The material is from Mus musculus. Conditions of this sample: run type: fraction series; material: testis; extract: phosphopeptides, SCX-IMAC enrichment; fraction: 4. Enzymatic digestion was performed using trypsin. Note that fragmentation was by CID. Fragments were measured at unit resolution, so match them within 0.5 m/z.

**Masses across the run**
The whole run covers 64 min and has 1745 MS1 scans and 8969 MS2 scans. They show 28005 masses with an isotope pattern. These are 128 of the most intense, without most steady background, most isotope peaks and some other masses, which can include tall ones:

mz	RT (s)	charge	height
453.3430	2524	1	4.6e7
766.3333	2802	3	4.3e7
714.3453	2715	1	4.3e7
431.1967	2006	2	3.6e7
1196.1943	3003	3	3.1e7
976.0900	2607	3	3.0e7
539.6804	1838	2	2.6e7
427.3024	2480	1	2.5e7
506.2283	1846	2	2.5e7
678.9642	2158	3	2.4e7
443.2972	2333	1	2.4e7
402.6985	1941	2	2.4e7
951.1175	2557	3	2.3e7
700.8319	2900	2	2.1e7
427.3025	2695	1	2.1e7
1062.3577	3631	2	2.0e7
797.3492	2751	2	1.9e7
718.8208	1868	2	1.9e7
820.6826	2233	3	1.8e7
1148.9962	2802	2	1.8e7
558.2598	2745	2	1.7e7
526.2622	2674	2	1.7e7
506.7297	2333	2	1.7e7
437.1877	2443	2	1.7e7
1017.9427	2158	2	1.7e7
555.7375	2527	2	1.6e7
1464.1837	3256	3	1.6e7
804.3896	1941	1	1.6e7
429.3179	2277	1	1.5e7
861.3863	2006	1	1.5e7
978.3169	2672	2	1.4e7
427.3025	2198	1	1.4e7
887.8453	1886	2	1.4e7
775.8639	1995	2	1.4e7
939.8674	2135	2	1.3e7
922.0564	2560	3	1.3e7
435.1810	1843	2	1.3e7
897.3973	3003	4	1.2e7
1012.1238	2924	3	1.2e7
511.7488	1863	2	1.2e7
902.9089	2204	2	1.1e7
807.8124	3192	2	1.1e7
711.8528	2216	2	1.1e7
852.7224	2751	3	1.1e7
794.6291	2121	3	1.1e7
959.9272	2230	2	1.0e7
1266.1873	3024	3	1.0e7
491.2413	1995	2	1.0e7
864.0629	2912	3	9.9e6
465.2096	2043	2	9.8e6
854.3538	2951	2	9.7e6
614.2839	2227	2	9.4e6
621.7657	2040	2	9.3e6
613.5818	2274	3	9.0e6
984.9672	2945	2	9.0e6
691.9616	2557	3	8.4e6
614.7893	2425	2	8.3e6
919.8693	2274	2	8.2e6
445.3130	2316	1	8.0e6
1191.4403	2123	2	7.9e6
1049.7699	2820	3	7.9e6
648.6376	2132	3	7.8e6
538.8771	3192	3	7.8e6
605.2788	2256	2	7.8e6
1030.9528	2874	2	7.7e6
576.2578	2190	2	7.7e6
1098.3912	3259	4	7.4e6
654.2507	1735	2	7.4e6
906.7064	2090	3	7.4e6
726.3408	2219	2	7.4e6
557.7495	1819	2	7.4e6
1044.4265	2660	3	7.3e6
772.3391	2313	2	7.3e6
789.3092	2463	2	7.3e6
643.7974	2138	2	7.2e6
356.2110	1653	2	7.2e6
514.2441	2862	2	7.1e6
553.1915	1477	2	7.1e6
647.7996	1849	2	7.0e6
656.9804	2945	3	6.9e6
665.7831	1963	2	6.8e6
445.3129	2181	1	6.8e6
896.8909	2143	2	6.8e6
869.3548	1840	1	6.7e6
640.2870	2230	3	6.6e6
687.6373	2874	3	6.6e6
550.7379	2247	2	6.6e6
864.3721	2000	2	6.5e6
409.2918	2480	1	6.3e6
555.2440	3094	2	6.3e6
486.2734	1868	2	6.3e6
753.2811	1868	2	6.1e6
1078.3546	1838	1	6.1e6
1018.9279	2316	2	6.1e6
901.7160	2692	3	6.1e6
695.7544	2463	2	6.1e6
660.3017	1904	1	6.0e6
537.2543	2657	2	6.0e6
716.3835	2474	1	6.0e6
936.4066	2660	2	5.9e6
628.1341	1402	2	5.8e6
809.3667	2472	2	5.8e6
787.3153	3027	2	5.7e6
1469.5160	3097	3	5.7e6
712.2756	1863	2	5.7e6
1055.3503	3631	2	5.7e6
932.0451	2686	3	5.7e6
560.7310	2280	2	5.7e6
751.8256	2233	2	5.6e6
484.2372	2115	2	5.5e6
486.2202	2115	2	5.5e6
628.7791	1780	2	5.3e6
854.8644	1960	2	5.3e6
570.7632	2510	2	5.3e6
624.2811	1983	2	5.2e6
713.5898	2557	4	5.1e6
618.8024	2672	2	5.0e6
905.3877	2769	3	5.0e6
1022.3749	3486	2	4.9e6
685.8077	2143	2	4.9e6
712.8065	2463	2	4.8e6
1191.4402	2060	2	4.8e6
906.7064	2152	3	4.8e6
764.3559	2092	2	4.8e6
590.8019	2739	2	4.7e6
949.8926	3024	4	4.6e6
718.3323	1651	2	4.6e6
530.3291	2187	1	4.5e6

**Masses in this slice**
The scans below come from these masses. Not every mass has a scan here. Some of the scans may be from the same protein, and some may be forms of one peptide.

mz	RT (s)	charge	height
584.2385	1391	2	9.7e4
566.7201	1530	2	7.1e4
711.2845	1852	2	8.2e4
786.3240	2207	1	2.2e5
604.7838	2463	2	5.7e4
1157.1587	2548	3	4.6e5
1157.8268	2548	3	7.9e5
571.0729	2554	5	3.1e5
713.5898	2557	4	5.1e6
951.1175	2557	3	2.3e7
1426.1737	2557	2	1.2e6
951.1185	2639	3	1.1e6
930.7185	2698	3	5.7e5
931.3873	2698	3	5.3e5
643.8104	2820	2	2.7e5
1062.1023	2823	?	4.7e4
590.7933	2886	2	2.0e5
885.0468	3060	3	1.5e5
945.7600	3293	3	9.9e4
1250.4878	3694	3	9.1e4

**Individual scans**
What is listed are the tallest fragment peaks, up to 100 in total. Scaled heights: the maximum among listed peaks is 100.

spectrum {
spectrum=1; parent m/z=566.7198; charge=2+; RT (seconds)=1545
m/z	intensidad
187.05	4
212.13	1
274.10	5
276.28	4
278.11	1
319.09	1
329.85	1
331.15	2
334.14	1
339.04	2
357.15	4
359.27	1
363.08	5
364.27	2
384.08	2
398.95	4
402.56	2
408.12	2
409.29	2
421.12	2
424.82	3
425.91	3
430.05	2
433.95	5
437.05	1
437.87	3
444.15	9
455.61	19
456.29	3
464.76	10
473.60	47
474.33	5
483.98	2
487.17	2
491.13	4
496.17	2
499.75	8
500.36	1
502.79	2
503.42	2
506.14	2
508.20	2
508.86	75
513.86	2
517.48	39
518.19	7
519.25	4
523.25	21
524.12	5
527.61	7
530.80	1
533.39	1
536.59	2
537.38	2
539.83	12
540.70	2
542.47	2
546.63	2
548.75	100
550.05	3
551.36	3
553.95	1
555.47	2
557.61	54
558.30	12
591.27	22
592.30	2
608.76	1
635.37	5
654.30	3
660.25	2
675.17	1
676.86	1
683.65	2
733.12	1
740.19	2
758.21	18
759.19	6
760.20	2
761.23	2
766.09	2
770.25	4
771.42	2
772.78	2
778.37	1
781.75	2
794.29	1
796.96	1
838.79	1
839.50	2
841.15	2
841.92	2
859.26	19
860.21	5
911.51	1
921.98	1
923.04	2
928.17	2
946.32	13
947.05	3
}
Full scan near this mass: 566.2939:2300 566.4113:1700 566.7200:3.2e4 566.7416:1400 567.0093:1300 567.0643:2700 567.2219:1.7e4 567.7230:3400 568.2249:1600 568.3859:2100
Fragment assignments: 508.86 is y(9)^2+, 557.61 is precursor-H2O^2+, 473.60 is y(8)^2+, 517.48 is precursor-H3PO4^2+, 591.27 is y(5), 859.26 is y(7), 758.21 is y(6), 946.32 is y(8), 464.76 is y(8)-H2O^2+, 444.15 is b(5)-H3PO4, 274.10 is b(3), 363.08 is y(3), 770.25 is b(7), 357.15 is b(4)-H2O, 187.05 is b(2), 592.30 is y(5) 13C, 660.25 is y(6)-H3PO4, 771.42 is b(7) 13C
Proposed peptide: DASTS[Phospho]PMSTR
Probability: 0.95
Could also be: nothing close
Protein: Protein hinderin (Kiaa1328, Q6NZK5)

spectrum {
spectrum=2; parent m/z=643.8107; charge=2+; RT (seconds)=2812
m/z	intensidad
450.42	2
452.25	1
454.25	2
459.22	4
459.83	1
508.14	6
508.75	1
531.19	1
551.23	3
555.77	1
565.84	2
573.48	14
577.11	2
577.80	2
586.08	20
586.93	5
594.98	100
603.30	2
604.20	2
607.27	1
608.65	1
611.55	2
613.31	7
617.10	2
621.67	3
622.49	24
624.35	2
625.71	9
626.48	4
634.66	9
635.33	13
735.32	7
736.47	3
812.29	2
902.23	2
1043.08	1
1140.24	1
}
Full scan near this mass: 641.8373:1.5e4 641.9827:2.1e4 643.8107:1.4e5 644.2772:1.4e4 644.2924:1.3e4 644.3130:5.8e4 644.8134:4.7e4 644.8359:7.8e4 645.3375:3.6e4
Fragment assignments: 594.98 is precursor-H3PO4^2+, 635.33 is y(5), 634.66 is precursor-H2O^2+, 551.23 is b(4), 902.23 is b(7)
Proposed peptide: [Acetyl]-DLT[Phospho]VTHITHK
Probability: 0.65
Could also be: nothing close
Protein: Protein-lysine methyltransferase METTL21E (Mettl21e, Q8CDZ2), if the peptide is right

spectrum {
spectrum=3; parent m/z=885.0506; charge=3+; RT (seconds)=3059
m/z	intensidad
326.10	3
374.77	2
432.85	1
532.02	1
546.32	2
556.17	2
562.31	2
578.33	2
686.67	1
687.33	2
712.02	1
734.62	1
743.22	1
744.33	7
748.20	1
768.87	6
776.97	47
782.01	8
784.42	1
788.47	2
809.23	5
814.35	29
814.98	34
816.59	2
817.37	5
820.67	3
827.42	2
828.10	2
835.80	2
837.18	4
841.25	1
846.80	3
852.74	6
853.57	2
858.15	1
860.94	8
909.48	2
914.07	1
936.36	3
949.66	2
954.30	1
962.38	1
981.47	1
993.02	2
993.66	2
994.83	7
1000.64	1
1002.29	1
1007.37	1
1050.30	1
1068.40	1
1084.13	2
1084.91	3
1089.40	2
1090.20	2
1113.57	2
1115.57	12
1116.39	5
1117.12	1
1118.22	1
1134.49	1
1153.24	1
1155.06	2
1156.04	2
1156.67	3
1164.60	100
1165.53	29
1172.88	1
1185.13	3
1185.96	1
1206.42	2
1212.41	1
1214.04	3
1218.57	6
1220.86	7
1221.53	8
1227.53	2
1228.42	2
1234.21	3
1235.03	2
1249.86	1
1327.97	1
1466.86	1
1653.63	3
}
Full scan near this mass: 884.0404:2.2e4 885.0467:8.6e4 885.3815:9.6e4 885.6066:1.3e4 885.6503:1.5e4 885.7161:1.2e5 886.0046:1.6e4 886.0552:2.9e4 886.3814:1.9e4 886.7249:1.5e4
Fragment assignments: 1164.60 is y(20)^2+, 776.97 is y(20)^3+, 814.35 is y(21)^3+, 1115.57 is y(20)-H3PO4^2+, 782.01 is b(14)^2+, 1220.86 is y(21)^2+, 1653.63 is y(14), 1185.13 is b(21)-H3PO4^2+, 846.80 is b(16)-H3PO4^2+, 993.66 is y(9)-H3PO4
Proposed peptide: LVLPMDDSEPALNS[Phospho]LDDTRHS[Phospho]PA
Probability: 0.85
Could also be: LVLPMDDSEPALNS[Phospho]LDDT[Phospho]RHSPA (prob. 0.10)
Protein: Sodium/hydrogen exchanger 6 (Slc9a6, A1L3P4)

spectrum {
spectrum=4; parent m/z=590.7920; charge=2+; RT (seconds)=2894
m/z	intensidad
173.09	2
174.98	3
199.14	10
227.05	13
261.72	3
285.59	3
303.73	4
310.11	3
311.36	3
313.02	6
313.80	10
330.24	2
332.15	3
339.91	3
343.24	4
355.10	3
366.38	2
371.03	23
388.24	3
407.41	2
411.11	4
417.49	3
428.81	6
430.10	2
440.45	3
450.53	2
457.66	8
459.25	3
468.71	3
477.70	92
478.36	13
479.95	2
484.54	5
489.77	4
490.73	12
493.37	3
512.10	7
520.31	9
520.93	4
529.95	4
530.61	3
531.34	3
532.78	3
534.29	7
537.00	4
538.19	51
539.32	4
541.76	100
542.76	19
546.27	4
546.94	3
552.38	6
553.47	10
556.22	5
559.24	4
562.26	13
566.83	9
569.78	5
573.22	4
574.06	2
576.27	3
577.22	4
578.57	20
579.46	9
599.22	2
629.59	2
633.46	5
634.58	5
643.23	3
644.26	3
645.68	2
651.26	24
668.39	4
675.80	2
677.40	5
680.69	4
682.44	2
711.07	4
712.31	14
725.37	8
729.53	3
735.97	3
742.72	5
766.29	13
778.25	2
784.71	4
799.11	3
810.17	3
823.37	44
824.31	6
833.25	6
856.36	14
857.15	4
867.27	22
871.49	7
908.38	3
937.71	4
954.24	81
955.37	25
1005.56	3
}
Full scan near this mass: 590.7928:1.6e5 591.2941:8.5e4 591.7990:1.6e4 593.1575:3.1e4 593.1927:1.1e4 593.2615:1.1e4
Fragment assignments: 541.76 is precursor-H3PO4^2+, 477.70 is y(8)^2+, 954.24 is y(8), 538.19 is y(4), 823.37 is y(7), 955.37 is y(8) 13C, 651.26 is y(5), 371.03 is y(3), 712.31 is b(7)-H3PO4, 856.36 is y(8)-H3PO4, 227.05 is b(2), 766.29 is y(6), 199.14 is a(2), 553.47 is y(5)-H3PO4, 520.31 is y(4)-H2O, 725.37 is y(7)-H3PO4, 512.10 is b(5)-H2O, 824.31 is y(7) 13C, 668.39 is y(6)-H3PO4, 539.32 is y(4) 13C, 643.23 is b(6), 810.17 is b(7), 908.38 is b(9)-H3PO4, 174.98 is y(1), 330.24 is a(3)
Proposed peptide: LLMGDLS[Phospho]PVR
Probability: 0.99
Could also be: nothing close
Protein: ATP-binding cassette sub-family F member 3 (Abcf3, Q8K268)

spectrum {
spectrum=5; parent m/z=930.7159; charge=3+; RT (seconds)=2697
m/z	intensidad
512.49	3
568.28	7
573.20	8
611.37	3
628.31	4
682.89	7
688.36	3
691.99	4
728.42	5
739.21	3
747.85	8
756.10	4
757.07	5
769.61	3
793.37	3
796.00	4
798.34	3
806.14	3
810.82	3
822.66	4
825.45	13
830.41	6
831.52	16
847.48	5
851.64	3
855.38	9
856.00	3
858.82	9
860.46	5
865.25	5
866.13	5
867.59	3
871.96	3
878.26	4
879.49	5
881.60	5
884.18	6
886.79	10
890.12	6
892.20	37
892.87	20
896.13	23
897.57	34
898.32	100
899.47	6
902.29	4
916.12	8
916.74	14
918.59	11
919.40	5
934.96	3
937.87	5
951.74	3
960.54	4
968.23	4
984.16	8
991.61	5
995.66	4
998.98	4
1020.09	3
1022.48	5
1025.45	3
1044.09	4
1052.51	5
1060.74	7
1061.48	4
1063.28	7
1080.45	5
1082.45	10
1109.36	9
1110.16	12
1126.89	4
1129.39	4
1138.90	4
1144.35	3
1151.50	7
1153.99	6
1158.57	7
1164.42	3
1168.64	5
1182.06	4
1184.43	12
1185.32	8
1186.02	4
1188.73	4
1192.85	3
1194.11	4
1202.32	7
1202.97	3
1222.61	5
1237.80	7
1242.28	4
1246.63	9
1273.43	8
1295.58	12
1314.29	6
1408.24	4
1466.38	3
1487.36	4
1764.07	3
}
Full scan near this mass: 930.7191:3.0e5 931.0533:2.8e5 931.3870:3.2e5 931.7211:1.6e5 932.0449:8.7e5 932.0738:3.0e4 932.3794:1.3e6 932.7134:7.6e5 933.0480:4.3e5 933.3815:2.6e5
Fragment assignments: 898.32 is precursor-H3PO4^3+, 896.13 is y(16)^2+ or y(7), 831.52 is y(23)-H3PO4^3+, 825.45 is y(6), 1295.58 is y(23)^2+, 886.79 is y(16)-H2O^2+, 1082.45 is y(9), 1109.36 is y(19)^2+, 1246.63 is y(23)-H3PO4^2+, 1273.43 is b(24)-H3PO4^2+, 573.20 is b(6), 568.28 is y(4), 902.29 is b(9)-H3PO4, 998.98 is b(20)-H3PO4^2+, 691.99 is y(13)^2+, 960.54 is y(17)^2+
Proposed peptide: VTDASVS[Phospho]MES[Phospho]LKGAGDSVAEQNFC[Carbamidomethyl]K
Probability: 0.60
Could also be: VTDASVSMES[Phospho]LKGAGDS[Phospho]VAEQNFC[Carbamidomethyl]K (prob. 0.20); VTDASVS[Phospho]MESLKGAGDS[Phospho]VAEQNFC[Carbamidomethyl]K (prob. 0.15)
Protein: Protein hinderin (Kiaa1328, Q6NZK5)

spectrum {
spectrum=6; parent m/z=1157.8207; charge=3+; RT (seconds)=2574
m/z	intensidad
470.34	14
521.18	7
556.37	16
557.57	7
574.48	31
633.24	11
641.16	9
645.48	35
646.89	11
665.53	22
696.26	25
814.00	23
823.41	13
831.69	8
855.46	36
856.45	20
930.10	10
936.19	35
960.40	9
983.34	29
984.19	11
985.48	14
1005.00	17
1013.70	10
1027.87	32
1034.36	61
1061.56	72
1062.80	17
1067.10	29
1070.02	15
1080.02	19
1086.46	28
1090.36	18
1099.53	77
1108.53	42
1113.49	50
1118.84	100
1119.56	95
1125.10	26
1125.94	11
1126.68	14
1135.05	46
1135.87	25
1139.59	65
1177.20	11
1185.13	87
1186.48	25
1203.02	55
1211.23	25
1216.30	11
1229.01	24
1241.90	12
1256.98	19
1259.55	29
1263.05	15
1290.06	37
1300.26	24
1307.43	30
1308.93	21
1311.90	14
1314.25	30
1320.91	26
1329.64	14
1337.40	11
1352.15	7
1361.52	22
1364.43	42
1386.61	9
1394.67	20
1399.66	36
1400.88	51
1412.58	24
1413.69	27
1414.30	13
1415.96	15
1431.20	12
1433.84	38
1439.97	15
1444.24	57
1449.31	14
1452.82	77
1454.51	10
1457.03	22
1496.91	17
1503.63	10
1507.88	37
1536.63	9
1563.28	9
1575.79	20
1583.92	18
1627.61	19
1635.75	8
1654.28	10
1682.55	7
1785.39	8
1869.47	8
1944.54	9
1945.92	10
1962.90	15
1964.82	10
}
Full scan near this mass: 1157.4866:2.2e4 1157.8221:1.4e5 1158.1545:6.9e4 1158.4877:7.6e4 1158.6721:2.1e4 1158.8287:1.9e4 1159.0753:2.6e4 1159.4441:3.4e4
Fragment assignments: 1118.84 is y(20)^2+, 1119.56 is b(11), 1099.53 is y(30)^3+, 1444.24 is y(26)^2+, 1400.88 is y(25)^2+, 855.46 is b(9), 936.19 is y(17)^2+, 645.48 is y(6), 1027.87 is b(19)^2+, 574.48 is y(5), 1259.55 is b(24)-H3PO4^2+ or y(23)-H3PO4^2+, 1413.69 is b(26)^2+, 1125.10 is precursor-H3PO4^3+, 665.53 is y(12)^2+, 1308.93 is y(23)^2+ or b(24)^2+, 856.45 is b(9) 13C, 556.37 is y(5)-H2O or a(6), 1329.64 is y(12), 1449.31 is b(27)^2+, 470.34 is b(5)-NH3, 1216.30 is y(22)-H2O^2+, 1454.51 is b(14)-H2O
Proposed peptide: SSPQSPSPSS[Phospho]PN[Deamidated]GT[Phospho]QSTHESPFTEPIAPQSSR picked at isotope +1
Probability: 0.85
Could also be: nothing close
Protein: mRNA export factor GLE1 (Gle1, Q8R322)

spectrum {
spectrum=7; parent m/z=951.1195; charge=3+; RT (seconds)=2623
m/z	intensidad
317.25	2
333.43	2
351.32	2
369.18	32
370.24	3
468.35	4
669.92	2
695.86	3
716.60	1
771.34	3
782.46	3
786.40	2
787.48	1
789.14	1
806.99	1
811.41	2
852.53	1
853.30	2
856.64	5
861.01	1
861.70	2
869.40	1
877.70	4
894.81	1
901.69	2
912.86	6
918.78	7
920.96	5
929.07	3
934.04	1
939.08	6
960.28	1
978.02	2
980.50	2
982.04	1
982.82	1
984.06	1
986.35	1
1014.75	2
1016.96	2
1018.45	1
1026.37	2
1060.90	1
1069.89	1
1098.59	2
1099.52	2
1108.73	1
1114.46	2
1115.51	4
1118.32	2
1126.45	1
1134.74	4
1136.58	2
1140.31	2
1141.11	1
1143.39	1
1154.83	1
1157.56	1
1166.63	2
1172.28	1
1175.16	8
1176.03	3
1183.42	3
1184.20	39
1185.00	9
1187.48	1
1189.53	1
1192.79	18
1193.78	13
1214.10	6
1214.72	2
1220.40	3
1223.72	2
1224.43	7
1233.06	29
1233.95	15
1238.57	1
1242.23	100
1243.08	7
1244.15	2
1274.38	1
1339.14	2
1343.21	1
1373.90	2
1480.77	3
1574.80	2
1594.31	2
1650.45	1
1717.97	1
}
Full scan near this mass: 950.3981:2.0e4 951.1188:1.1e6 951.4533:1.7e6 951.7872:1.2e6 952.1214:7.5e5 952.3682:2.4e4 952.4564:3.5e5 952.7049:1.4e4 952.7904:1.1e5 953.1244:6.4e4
Fragment assignments: 1242.23 is b(25)^2+, 369.18 is y(3), 1233.06 is b(25)-H2O^2+, 1192.79 is b(24)^2+, 1214.10 is y(24)^2+, 912.86 is b(18)^2+, 856.64 is y(18)^2+, 468.35 is y(4), 370.24 is y(3) 13C, 782.46 is y(7), 1114.46 is y(11), 1140.31 is b(10)
Proposed peptide: AVSS[Phospho]PPTS[Phospho]PRPGSAATISSSASNIVPPR
Probability: 0.45
Could also be: AVSS[Phospho]PPT[Phospho]SPRPGSAATISSSASNIVPPR (prob. 0.15); AVS[Phospho]SPPTS[Phospho]PRPGSAATISSSASNIVPPR (prob. 0.10)
Protein: Signal recognition particle subunit SRP72 (Srp72, F8VQC1), if the peptide is right

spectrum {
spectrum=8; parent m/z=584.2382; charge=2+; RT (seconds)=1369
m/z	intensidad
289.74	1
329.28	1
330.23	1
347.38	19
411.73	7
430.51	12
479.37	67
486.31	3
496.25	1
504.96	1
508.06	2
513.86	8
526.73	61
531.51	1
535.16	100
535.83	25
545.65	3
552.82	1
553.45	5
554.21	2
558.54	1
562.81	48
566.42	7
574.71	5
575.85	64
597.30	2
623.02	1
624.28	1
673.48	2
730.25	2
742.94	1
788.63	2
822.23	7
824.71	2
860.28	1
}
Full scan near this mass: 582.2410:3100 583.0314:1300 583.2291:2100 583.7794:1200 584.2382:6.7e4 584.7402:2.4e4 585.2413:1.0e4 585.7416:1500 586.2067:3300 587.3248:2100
Fragment assignments: 535.16 is precursor-H3PO4^2+, 411.73 is y(8)^2+, 553.45 is y(5)
Proposed peptide: ESEPTAGS[Phospho]PGR
Probability: 0.45
Could also be: nothing close
Protein: Wilms tumor protein 1-interacting protein (Wtip, Q7TQJ8), if the peptide is right

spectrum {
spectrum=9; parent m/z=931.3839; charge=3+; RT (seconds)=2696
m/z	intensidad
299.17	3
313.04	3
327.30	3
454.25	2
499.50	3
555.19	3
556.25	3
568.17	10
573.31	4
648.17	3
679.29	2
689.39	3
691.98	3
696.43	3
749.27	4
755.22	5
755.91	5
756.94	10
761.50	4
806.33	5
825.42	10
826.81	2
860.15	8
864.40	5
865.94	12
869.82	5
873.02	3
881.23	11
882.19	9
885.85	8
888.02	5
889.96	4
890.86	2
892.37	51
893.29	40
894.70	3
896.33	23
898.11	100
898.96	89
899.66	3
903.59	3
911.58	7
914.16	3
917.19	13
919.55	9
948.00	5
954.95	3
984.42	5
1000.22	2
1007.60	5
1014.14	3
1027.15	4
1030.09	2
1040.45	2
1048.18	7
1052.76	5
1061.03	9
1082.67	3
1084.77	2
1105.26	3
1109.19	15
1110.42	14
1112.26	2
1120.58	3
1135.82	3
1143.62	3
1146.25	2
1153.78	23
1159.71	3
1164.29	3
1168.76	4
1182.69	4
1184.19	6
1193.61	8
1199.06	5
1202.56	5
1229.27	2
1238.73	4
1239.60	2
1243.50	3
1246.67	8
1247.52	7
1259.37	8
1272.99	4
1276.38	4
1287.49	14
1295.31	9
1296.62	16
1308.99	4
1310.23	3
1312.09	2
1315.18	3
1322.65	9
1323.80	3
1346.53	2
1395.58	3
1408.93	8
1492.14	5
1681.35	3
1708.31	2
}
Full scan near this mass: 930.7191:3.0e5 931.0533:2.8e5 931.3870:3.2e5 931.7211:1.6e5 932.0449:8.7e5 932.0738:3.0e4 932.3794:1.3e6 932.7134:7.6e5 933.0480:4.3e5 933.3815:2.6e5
Fragment assignments: 898.11 is precursor-H3PO4^3+, 1153.78 is y(21)-H3PO4^2+, 896.33 is y(7), 1109.19 is y(19)^2+, 568.17 is y(4), 825.42 is y(6), 1295.31 is y(23)^2+, 1322.65 is b(24)^2+, 1193.61 is b(23)-H3PO4^2+ or y(21)-H2O^2+, 1246.67 is y(23)-H3PO4^2+, 911.58 is y(17)-H3PO4^2+, 755.91 is y(14)^2+, 1202.56 is y(21)^2+, 948.00 is b(18)^2+, 573.31 is b(6), 691.98 is y(13)^2+, 454.25 is y(3), 1000.22 is b(9), 679.29 is y(5)-NH3
Proposed peptide: VTDASVS[Phospho]MES[Phospho]LKGAGDSVAEQNFC[Carbamidomethyl]K picked at isotope +2
Probability: 0.85
Could also be: VTDASVS[Phospho]MESLKGAGDS[Phospho]VAEQNFC[Carbamidomethyl]K picked at isotope +2 (prob. 0.10)
Protein: Protein hinderin (Kiaa1328, Q6NZK5)

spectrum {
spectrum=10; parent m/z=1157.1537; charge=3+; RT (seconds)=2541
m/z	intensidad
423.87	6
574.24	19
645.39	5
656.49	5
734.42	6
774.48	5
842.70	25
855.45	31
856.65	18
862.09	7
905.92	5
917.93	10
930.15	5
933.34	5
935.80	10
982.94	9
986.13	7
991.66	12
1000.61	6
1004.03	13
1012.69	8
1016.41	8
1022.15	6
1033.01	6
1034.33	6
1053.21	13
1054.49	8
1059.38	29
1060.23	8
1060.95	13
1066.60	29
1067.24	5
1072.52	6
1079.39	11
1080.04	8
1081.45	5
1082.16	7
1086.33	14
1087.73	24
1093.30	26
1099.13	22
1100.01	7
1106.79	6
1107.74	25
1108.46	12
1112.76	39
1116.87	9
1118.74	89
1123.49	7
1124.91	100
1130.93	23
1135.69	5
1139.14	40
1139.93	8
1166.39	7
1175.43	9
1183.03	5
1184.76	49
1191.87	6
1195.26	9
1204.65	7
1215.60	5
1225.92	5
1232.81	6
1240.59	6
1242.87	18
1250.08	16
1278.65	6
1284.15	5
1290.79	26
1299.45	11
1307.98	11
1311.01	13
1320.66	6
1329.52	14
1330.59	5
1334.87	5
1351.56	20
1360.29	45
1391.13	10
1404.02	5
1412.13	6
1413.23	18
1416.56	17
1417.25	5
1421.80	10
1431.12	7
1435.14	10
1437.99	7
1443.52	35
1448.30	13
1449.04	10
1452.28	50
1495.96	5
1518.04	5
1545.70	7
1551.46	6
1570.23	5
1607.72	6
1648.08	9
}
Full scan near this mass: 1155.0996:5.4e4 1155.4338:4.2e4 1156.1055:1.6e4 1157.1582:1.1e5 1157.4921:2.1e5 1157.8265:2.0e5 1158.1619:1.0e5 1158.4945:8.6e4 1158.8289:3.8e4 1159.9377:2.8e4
Fragment assignments: 1124.91 is precursor-H3PO4^3+, 1452.28 is y(27)^2+, 1184.76 is y(22)^2+, 1360.29 is y(25)^2+, 855.45 is y(8), 574.24 is y(5), 1413.23 is b(26)^2+, 1416.56 is y(13), 1329.52 is y(12), 1079.39 is y(20)^2+, 1299.45 is b(24)-NH3^2+ or b(24)-H2O^2+, 1307.98 is b(24)^2+ or b(25)-H3PO4^2+, 935.80 is y(17)^2+ or y(27)-H3PO4^3+, 1449.04 is b(27)^2+, 1648.08 is b(31)^2+, 1545.70 is y(14), 1022.15 is b(20)-H3PO4^2+, 645.39 is y(6), 1330.59 is y(12) 13C
Proposed peptide: SS[Phospho]PQSPSPSS[Phospho]PNGTQSTHESPFTEPIAPQSSR
Probability: 0.20
Could also be: SS[Phospho]PQSPSPS[Phospho]SPNGTQSTHESPFTEPIAPQSSR (prob. 0.10); SSPQS[Phospho]PSPSS[Phospho]PNGTQSTHESPFTEPIAPQSSR (prob. 0.10); S[Phospho]SPQSPSPSS[Phospho]PNGTQSTHESPFTEPIAPQSSR (prob. 0.10)
Protein: mRNA export factor GLE1 (Gle1, Q8R322), if the peptide is right

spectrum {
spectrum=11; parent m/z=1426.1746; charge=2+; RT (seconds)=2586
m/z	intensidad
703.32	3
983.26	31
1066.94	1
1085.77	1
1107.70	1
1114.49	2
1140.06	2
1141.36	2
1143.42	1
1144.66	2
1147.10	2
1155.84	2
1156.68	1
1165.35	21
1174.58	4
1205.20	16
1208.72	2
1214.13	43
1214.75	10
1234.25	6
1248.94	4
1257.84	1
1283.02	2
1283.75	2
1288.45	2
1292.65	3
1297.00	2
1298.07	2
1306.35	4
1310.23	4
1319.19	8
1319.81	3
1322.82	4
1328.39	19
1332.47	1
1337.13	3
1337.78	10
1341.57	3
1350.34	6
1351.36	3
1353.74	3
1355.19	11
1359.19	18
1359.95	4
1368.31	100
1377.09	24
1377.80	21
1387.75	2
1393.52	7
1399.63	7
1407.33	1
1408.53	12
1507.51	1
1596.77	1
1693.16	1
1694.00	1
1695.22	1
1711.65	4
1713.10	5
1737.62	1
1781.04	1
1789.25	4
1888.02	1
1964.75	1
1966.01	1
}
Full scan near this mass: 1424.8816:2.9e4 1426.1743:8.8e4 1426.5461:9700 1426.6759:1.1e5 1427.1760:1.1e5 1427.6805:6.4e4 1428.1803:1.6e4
Fragment assignments: 1214.13 is y(24)^2+, 983.26 is y(20)^2+, 1377.09 is precursor-H3PO4^2+, 1165.35 is y(23)^2+ or y(24)-H3PO4^2+, 1328.39 is y(13), 1205.20 is y(24)-H2O^2+, 1399.63 is y(14), 1711.65 is y(18), 1114.49 is y(11), 1737.62 is b(17)
Proposed peptide: AVSS[Phospho]PPTS[Phospho]PRPGSAATISSSASNIVPPR
Probability: 0.70
Could also be: AVS[Phospho]SPPTS[Phospho]PRPGSAATISSSASNIVPPR (prob. 0.10)
Protein: Signal recognition particle subunit SRP72 (Srp72, F8VQC1), if the peptide is right

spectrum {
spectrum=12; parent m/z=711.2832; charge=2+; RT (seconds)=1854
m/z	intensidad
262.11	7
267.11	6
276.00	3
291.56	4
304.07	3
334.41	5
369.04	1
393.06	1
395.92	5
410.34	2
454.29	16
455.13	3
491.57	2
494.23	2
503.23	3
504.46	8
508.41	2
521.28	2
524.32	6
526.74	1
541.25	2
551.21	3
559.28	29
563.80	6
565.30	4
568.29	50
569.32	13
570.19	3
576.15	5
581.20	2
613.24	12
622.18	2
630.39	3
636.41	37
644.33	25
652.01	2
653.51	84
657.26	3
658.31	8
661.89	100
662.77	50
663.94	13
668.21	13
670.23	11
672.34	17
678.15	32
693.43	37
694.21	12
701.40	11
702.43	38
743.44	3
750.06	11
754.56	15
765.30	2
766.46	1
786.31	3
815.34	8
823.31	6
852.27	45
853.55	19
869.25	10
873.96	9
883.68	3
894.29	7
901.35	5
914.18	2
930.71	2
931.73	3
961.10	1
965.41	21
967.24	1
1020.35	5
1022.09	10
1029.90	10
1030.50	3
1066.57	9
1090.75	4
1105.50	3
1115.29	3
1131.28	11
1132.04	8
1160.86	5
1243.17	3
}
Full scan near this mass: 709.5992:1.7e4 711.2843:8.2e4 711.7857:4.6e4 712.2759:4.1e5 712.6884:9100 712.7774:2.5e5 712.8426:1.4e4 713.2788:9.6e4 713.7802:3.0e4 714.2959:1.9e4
Fragment assignments: 661.89 is precursor-H3PO4^2+, 568.29 is y(10)-H3PO4^2+, 852.27 is y(7), 702.43 is precursor-H2O^2+, 636.41 is y(5), 559.28 is b(6)-H3PO4, 965.41 is y(8), 1066.57 is y(9), 262.11 is y(2), 901.35 is b(8), 657.26 is b(6), 503.23 is y(4)-H2O, 786.31 is b(7), 521.28 is y(4)
Proposed peptide: TSS[Phospho]TLSEDQMSR
Probability: 0.40
Could also be: T[Phospho]SSTLSEDQMSR (prob. 0.25); TS[Phospho]STLSEDQMSR (prob. 0.15); TSST[Phospho]LSEDQMSR (prob. 0.15)
Protein: Phosphatidylinositol 3-kinase catalytic subunit type 3 (Pik3c3, Q6PF93)

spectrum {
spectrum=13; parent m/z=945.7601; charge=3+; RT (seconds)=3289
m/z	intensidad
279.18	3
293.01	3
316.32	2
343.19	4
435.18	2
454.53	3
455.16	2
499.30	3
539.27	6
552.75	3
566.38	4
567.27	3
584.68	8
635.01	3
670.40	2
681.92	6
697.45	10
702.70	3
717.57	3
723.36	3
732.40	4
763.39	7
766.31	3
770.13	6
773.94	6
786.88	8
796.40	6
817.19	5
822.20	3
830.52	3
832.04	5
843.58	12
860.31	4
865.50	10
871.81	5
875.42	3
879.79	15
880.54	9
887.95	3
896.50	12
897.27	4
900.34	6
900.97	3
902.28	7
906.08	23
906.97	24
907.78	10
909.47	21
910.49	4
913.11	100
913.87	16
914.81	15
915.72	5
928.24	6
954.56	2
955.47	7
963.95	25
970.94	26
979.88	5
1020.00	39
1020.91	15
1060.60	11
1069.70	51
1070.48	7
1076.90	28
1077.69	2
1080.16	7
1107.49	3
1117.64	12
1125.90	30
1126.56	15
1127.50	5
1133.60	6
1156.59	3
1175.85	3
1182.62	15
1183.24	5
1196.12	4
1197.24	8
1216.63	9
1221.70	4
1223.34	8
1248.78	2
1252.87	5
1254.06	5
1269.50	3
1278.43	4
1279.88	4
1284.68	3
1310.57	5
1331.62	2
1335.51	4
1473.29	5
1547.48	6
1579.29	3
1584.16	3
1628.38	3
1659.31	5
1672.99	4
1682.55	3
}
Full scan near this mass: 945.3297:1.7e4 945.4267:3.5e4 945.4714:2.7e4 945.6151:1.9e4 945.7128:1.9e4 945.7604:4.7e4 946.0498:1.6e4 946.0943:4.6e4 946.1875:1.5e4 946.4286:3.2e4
Fragment assignments: 913.11 is precursor-H3PO4^3+, 1069.70 is y(18)^2+, 1020.00 is y(17)^2+, 963.95 is y(16)^2+, 909.47 is b(8), 1126.56 is y(19)^2+, 1117.64 is y(19)-H2O^2+, 896.50 is b(16)-H3PO4^2+, 865.50 is y(22)^3+, 697.45 is b(6) or b(12)^2+, 880.54 is y(15)^2+, 773.94 is y(14)-H3PO4^2+, 796.40 is b(7), 1183.24 is y(20)^2+, 1196.12 is b(20)^2+, 566.38 is b(5)-H2O, 910.49 is b(8) 13C, 1175.85 is b(21)-H3PO4^2+
Proposed peptide: LEDLLIVIS[Phospho]DSDGEET[Phospho]KEEN[Deamidated]GLQK
Probability: 0.40
Could also be: LEDLLIVIS[Phospho]DS[Phospho]DGEETKEENGLQK picked at isotope +1 (prob. 0.35); LEDLLIVIS[Phospho]DSDGEET[Phospho]KEENGLQK picked at isotope +1 (prob. 0.10)
Protein: BRCA1-A complex subunit RAP80 (Uimc1, Q5U5Q9)

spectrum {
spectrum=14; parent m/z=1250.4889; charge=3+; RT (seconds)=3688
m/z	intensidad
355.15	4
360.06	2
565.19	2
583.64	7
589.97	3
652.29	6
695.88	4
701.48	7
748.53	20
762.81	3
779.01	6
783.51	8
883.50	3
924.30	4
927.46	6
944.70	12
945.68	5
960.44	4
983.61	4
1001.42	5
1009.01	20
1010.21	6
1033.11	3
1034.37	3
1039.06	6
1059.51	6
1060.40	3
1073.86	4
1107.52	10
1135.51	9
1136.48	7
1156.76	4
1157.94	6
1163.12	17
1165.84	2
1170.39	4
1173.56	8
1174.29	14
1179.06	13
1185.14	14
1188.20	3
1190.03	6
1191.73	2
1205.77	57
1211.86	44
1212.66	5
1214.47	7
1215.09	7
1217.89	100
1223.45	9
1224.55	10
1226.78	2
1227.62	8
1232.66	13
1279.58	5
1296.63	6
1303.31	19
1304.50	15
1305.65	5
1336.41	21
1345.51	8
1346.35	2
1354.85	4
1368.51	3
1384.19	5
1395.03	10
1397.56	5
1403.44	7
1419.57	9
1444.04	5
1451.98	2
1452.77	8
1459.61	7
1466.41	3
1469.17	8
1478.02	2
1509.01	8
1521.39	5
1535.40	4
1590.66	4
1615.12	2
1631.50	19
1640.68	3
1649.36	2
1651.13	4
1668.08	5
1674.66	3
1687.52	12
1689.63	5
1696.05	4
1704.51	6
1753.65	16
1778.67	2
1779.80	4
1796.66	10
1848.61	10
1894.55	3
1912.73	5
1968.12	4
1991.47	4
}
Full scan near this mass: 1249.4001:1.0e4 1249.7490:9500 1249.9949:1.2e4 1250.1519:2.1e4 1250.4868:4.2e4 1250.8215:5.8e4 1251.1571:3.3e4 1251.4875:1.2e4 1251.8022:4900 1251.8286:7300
Fragment assignments: 1217.89 is precursor-H3PO4^3+, 1336.41 is b(23)-H2O^2+, 748.53 is y(6), 1163.12 is y(30)-H2O^3+, 1174.29 is b(21)-H3PO4^2+, 944.70 is y(8), 1796.66 is b(15), 1345.51 is b(23)^2+, 1704.51 is b(30)-H3PO4^2+, 945.68 is y(8) 13C, 883.50 is b(8), 1778.67 is b(15)-H2O, 360.06 is b(3), 1451.98 is b(26)-H3PO4^2+
Proposed peptide: EDDSFSDSFEHLEEES[Phospho]NGSGS[Phospho]PFDPVFEVEPK picked at isotope +1
Probability: 0.10
Could also be: EDDSFSDSFEHLEEES[Phospho]NGS[Phospho]GSPFDPVFEVEPK picked at isotope +1 (prob. 0.10); EDDS[Phospho]FSDSFEHLEEESNGSGS[Phospho]PFDPVFEVEPK picked at isotope +1 (prob. 0.10); EDDS[Phospho]FSDSFEHLEEESNGS[Phospho]GSPFDPVFEVEPK picked at isotope +1 (prob. 0.10)
Protein: Activity-dependent neuroprotector homeobox protein (Adnp, Q9Z103), if the peptide is right

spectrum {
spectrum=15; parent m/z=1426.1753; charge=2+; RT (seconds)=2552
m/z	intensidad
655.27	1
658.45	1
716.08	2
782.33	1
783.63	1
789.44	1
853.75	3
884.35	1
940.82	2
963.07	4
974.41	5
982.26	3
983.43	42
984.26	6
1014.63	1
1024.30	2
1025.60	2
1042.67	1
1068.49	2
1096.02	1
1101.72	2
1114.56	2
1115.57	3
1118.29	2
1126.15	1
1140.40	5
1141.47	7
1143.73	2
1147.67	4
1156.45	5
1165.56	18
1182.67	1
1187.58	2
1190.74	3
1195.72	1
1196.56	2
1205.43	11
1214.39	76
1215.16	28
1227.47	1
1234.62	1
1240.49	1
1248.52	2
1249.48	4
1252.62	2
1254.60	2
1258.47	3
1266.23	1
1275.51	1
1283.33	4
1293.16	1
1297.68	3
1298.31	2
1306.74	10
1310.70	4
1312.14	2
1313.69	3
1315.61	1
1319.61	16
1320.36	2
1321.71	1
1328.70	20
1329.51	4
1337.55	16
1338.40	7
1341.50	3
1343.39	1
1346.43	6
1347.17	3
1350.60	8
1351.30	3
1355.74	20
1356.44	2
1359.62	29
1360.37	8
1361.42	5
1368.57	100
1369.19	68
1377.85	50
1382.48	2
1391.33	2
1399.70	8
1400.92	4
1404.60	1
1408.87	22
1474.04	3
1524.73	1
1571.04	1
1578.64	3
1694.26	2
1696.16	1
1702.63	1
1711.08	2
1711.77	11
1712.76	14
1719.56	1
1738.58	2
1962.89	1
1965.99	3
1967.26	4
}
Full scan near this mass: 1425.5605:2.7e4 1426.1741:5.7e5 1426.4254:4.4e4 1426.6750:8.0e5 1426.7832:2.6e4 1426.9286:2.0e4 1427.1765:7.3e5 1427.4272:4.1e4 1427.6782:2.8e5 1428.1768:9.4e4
Fragment assignments: 1214.39 is y(24)^2+, 983.43 is y(20)^2+, 1328.70 is y(13), 1165.56 is y(23)^2+ or y(24)-H3PO4^2+, 1711.77 is y(18), 1399.70 is y(14), 984.26 is b(9), 1140.40 is b(10), 1310.70 is y(13)-H2O, 1329.51 is y(13) 13C, 1297.68 is y(25)^2+, 1248.52 is y(25)-H3PO4^2+, 1196.56 is b(12)-H3PO4
Proposed peptide: AVSS[Phospho]PPTS[Phospho]PRPGSAATISSSASNIVPPR
Probability: 0.90
Could also be: nothing close
Protein: Signal recognition particle subunit SRP72 (Srp72, F8VQC1)

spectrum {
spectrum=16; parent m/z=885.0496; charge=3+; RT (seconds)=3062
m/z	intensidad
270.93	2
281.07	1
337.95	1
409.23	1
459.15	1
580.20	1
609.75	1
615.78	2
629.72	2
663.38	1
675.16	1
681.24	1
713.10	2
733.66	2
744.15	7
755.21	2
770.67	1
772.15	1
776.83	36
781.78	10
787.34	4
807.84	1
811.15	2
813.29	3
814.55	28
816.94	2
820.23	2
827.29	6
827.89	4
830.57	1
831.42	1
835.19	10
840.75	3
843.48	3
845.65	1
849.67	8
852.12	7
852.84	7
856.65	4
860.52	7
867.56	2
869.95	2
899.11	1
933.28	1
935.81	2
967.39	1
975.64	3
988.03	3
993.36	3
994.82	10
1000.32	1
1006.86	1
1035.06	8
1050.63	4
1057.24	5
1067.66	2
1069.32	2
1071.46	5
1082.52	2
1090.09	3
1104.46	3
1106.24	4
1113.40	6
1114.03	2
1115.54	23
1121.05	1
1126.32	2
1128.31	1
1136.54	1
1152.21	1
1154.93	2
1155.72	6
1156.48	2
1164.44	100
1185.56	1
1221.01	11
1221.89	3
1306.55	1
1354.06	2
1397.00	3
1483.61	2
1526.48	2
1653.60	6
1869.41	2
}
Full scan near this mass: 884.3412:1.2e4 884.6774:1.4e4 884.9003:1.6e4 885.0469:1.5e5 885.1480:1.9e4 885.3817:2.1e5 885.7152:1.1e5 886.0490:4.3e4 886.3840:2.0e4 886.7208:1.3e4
Fragment assignments: 1164.44 is y(20)^2+, 776.83 is y(20)^3+, 814.55 is y(21)^3+, 1115.54 is y(20)-H3PO4^2+, 1221.01 is y(21)^2+, 781.78 is b(14)^2+, 994.82 is b(18)-H2O^2+, 849.67 is b(22)-H2O^3+ or b(22)-NH3^3+, 827.29 is y(14)^2+, 1653.60 is y(14), 1050.63 is y(18)^2+
Proposed peptide: LVLPMDDSEPALNS[Phospho]LDDTRHS[Phospho]PA
Probability: 0.45
Could also be: LVLPMDDSEPALNSLDDT[Phospho]RHS[Phospho]PA (prob. 0.20); LVLPMDDS[Phospho]EPALNSLDDTRHS[Phospho]PA (prob. 0.15); LVLPMDDSEPALNS[Phospho]LDDT[Phospho]RHSPA (prob. 0.05)
Protein: Sodium/hydrogen exchanger 6 (Slc9a6, A1L3P4)

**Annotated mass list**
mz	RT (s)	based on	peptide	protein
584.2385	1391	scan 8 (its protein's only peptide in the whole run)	ESEPTAGS[Phospho]PGR (only a guess)	Wtip, if the peptide is right (rests on one peptide)
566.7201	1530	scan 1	DASTS[Phospho]PMSTR	Kiaa1328
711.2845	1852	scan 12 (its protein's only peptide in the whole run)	TSS[Phospho]TLSEDQMSR (site uncertain)	Pik3c3 (rests on one peptide)
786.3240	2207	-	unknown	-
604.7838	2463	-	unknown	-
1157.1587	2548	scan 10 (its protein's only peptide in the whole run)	SS[Phospho]PQSPSPSS[Phospho]PNGTQSTHESPFTEPIAPQSSR (only a guess)	Gle1, if the peptide is right (rests on one peptide)
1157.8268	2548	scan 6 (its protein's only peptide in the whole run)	SSPQSPSPSS[Phospho]PN[Deamidated]GT[Phospho]QSTHESPFTEPIAPQSSR picked at isotope +1	Gle1 (rests on one peptide)
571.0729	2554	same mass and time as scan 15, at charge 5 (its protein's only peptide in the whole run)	AVSS[Phospho]PPTS[Phospho]PRPGSAATISSSASNIVPPR	Srp72 (rests on one peptide)
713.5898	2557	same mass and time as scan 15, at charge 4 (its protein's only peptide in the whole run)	AVSS[Phospho]PPTS[Phospho]PRPGSAATISSSASNIVPPR	Srp72 (rests on one peptide)
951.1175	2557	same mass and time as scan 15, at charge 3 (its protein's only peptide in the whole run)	AVSS[Phospho]PPTS[Phospho]PRPGSAATISSSASNIVPPR	Srp72 (rests on one peptide)
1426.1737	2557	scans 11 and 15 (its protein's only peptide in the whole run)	AVSS[Phospho]PPTS[Phospho]PRPGSAATISSSASNIVPPR	Srp72 (rests on one peptide)
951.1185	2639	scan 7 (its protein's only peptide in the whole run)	AVSS[Phospho]PPTS[Phospho]PRPGSAATISSSASNIVPPR (only a guess)	Srp72, if the peptide is right (rests on one peptide)
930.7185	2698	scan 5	VTDASVS[Phospho]MES[Phospho]LKGAGDSVAEQNFC[Carbamidomethyl]K (site uncertain)	Kiaa1328
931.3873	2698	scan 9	VTDASVS[Phospho]MES[Phospho]LKGAGDSVAEQNFC[Carbamidomethyl]K picked at isotope +2 (site uncertain)	Kiaa1328
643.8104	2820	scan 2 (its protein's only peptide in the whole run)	[Acetyl]-DLT[Phospho]VTHITHK (uncertain)	Mettl21e, if the peptide is right (rests on one peptide)
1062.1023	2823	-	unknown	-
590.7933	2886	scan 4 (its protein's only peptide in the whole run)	LLMGDLS[Phospho]PVR	Abcf3 (rests on one peptide)
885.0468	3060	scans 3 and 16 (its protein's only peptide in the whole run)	LVLPMDDSEPALNS[Phospho]LDDTRHS[Phospho]PA (site uncertain)	Slc9a6 (rests on one peptide)
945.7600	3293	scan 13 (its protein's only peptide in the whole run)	LEDLLIVIS[Phospho]DSDGEET[Phospho]KEEN[Deamidated]GLQK (modification uncertain)	Uimc1 (rests on one peptide)
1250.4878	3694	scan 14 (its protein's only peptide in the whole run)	EDDSFSDSFEHLEEES[Phospho]NGSGS[Phospho]PFDPVFEVEPK picked at isotope +1 (only a guess)	Adnp, if the peptide is right (rests on one peptide)

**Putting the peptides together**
- Scans 1, 5 and 9: 2 peptides of Protein hinderin (Kiaa1328, Q6NZK5). These scans cover residues 58-82 and 517-526 of its 612 residues.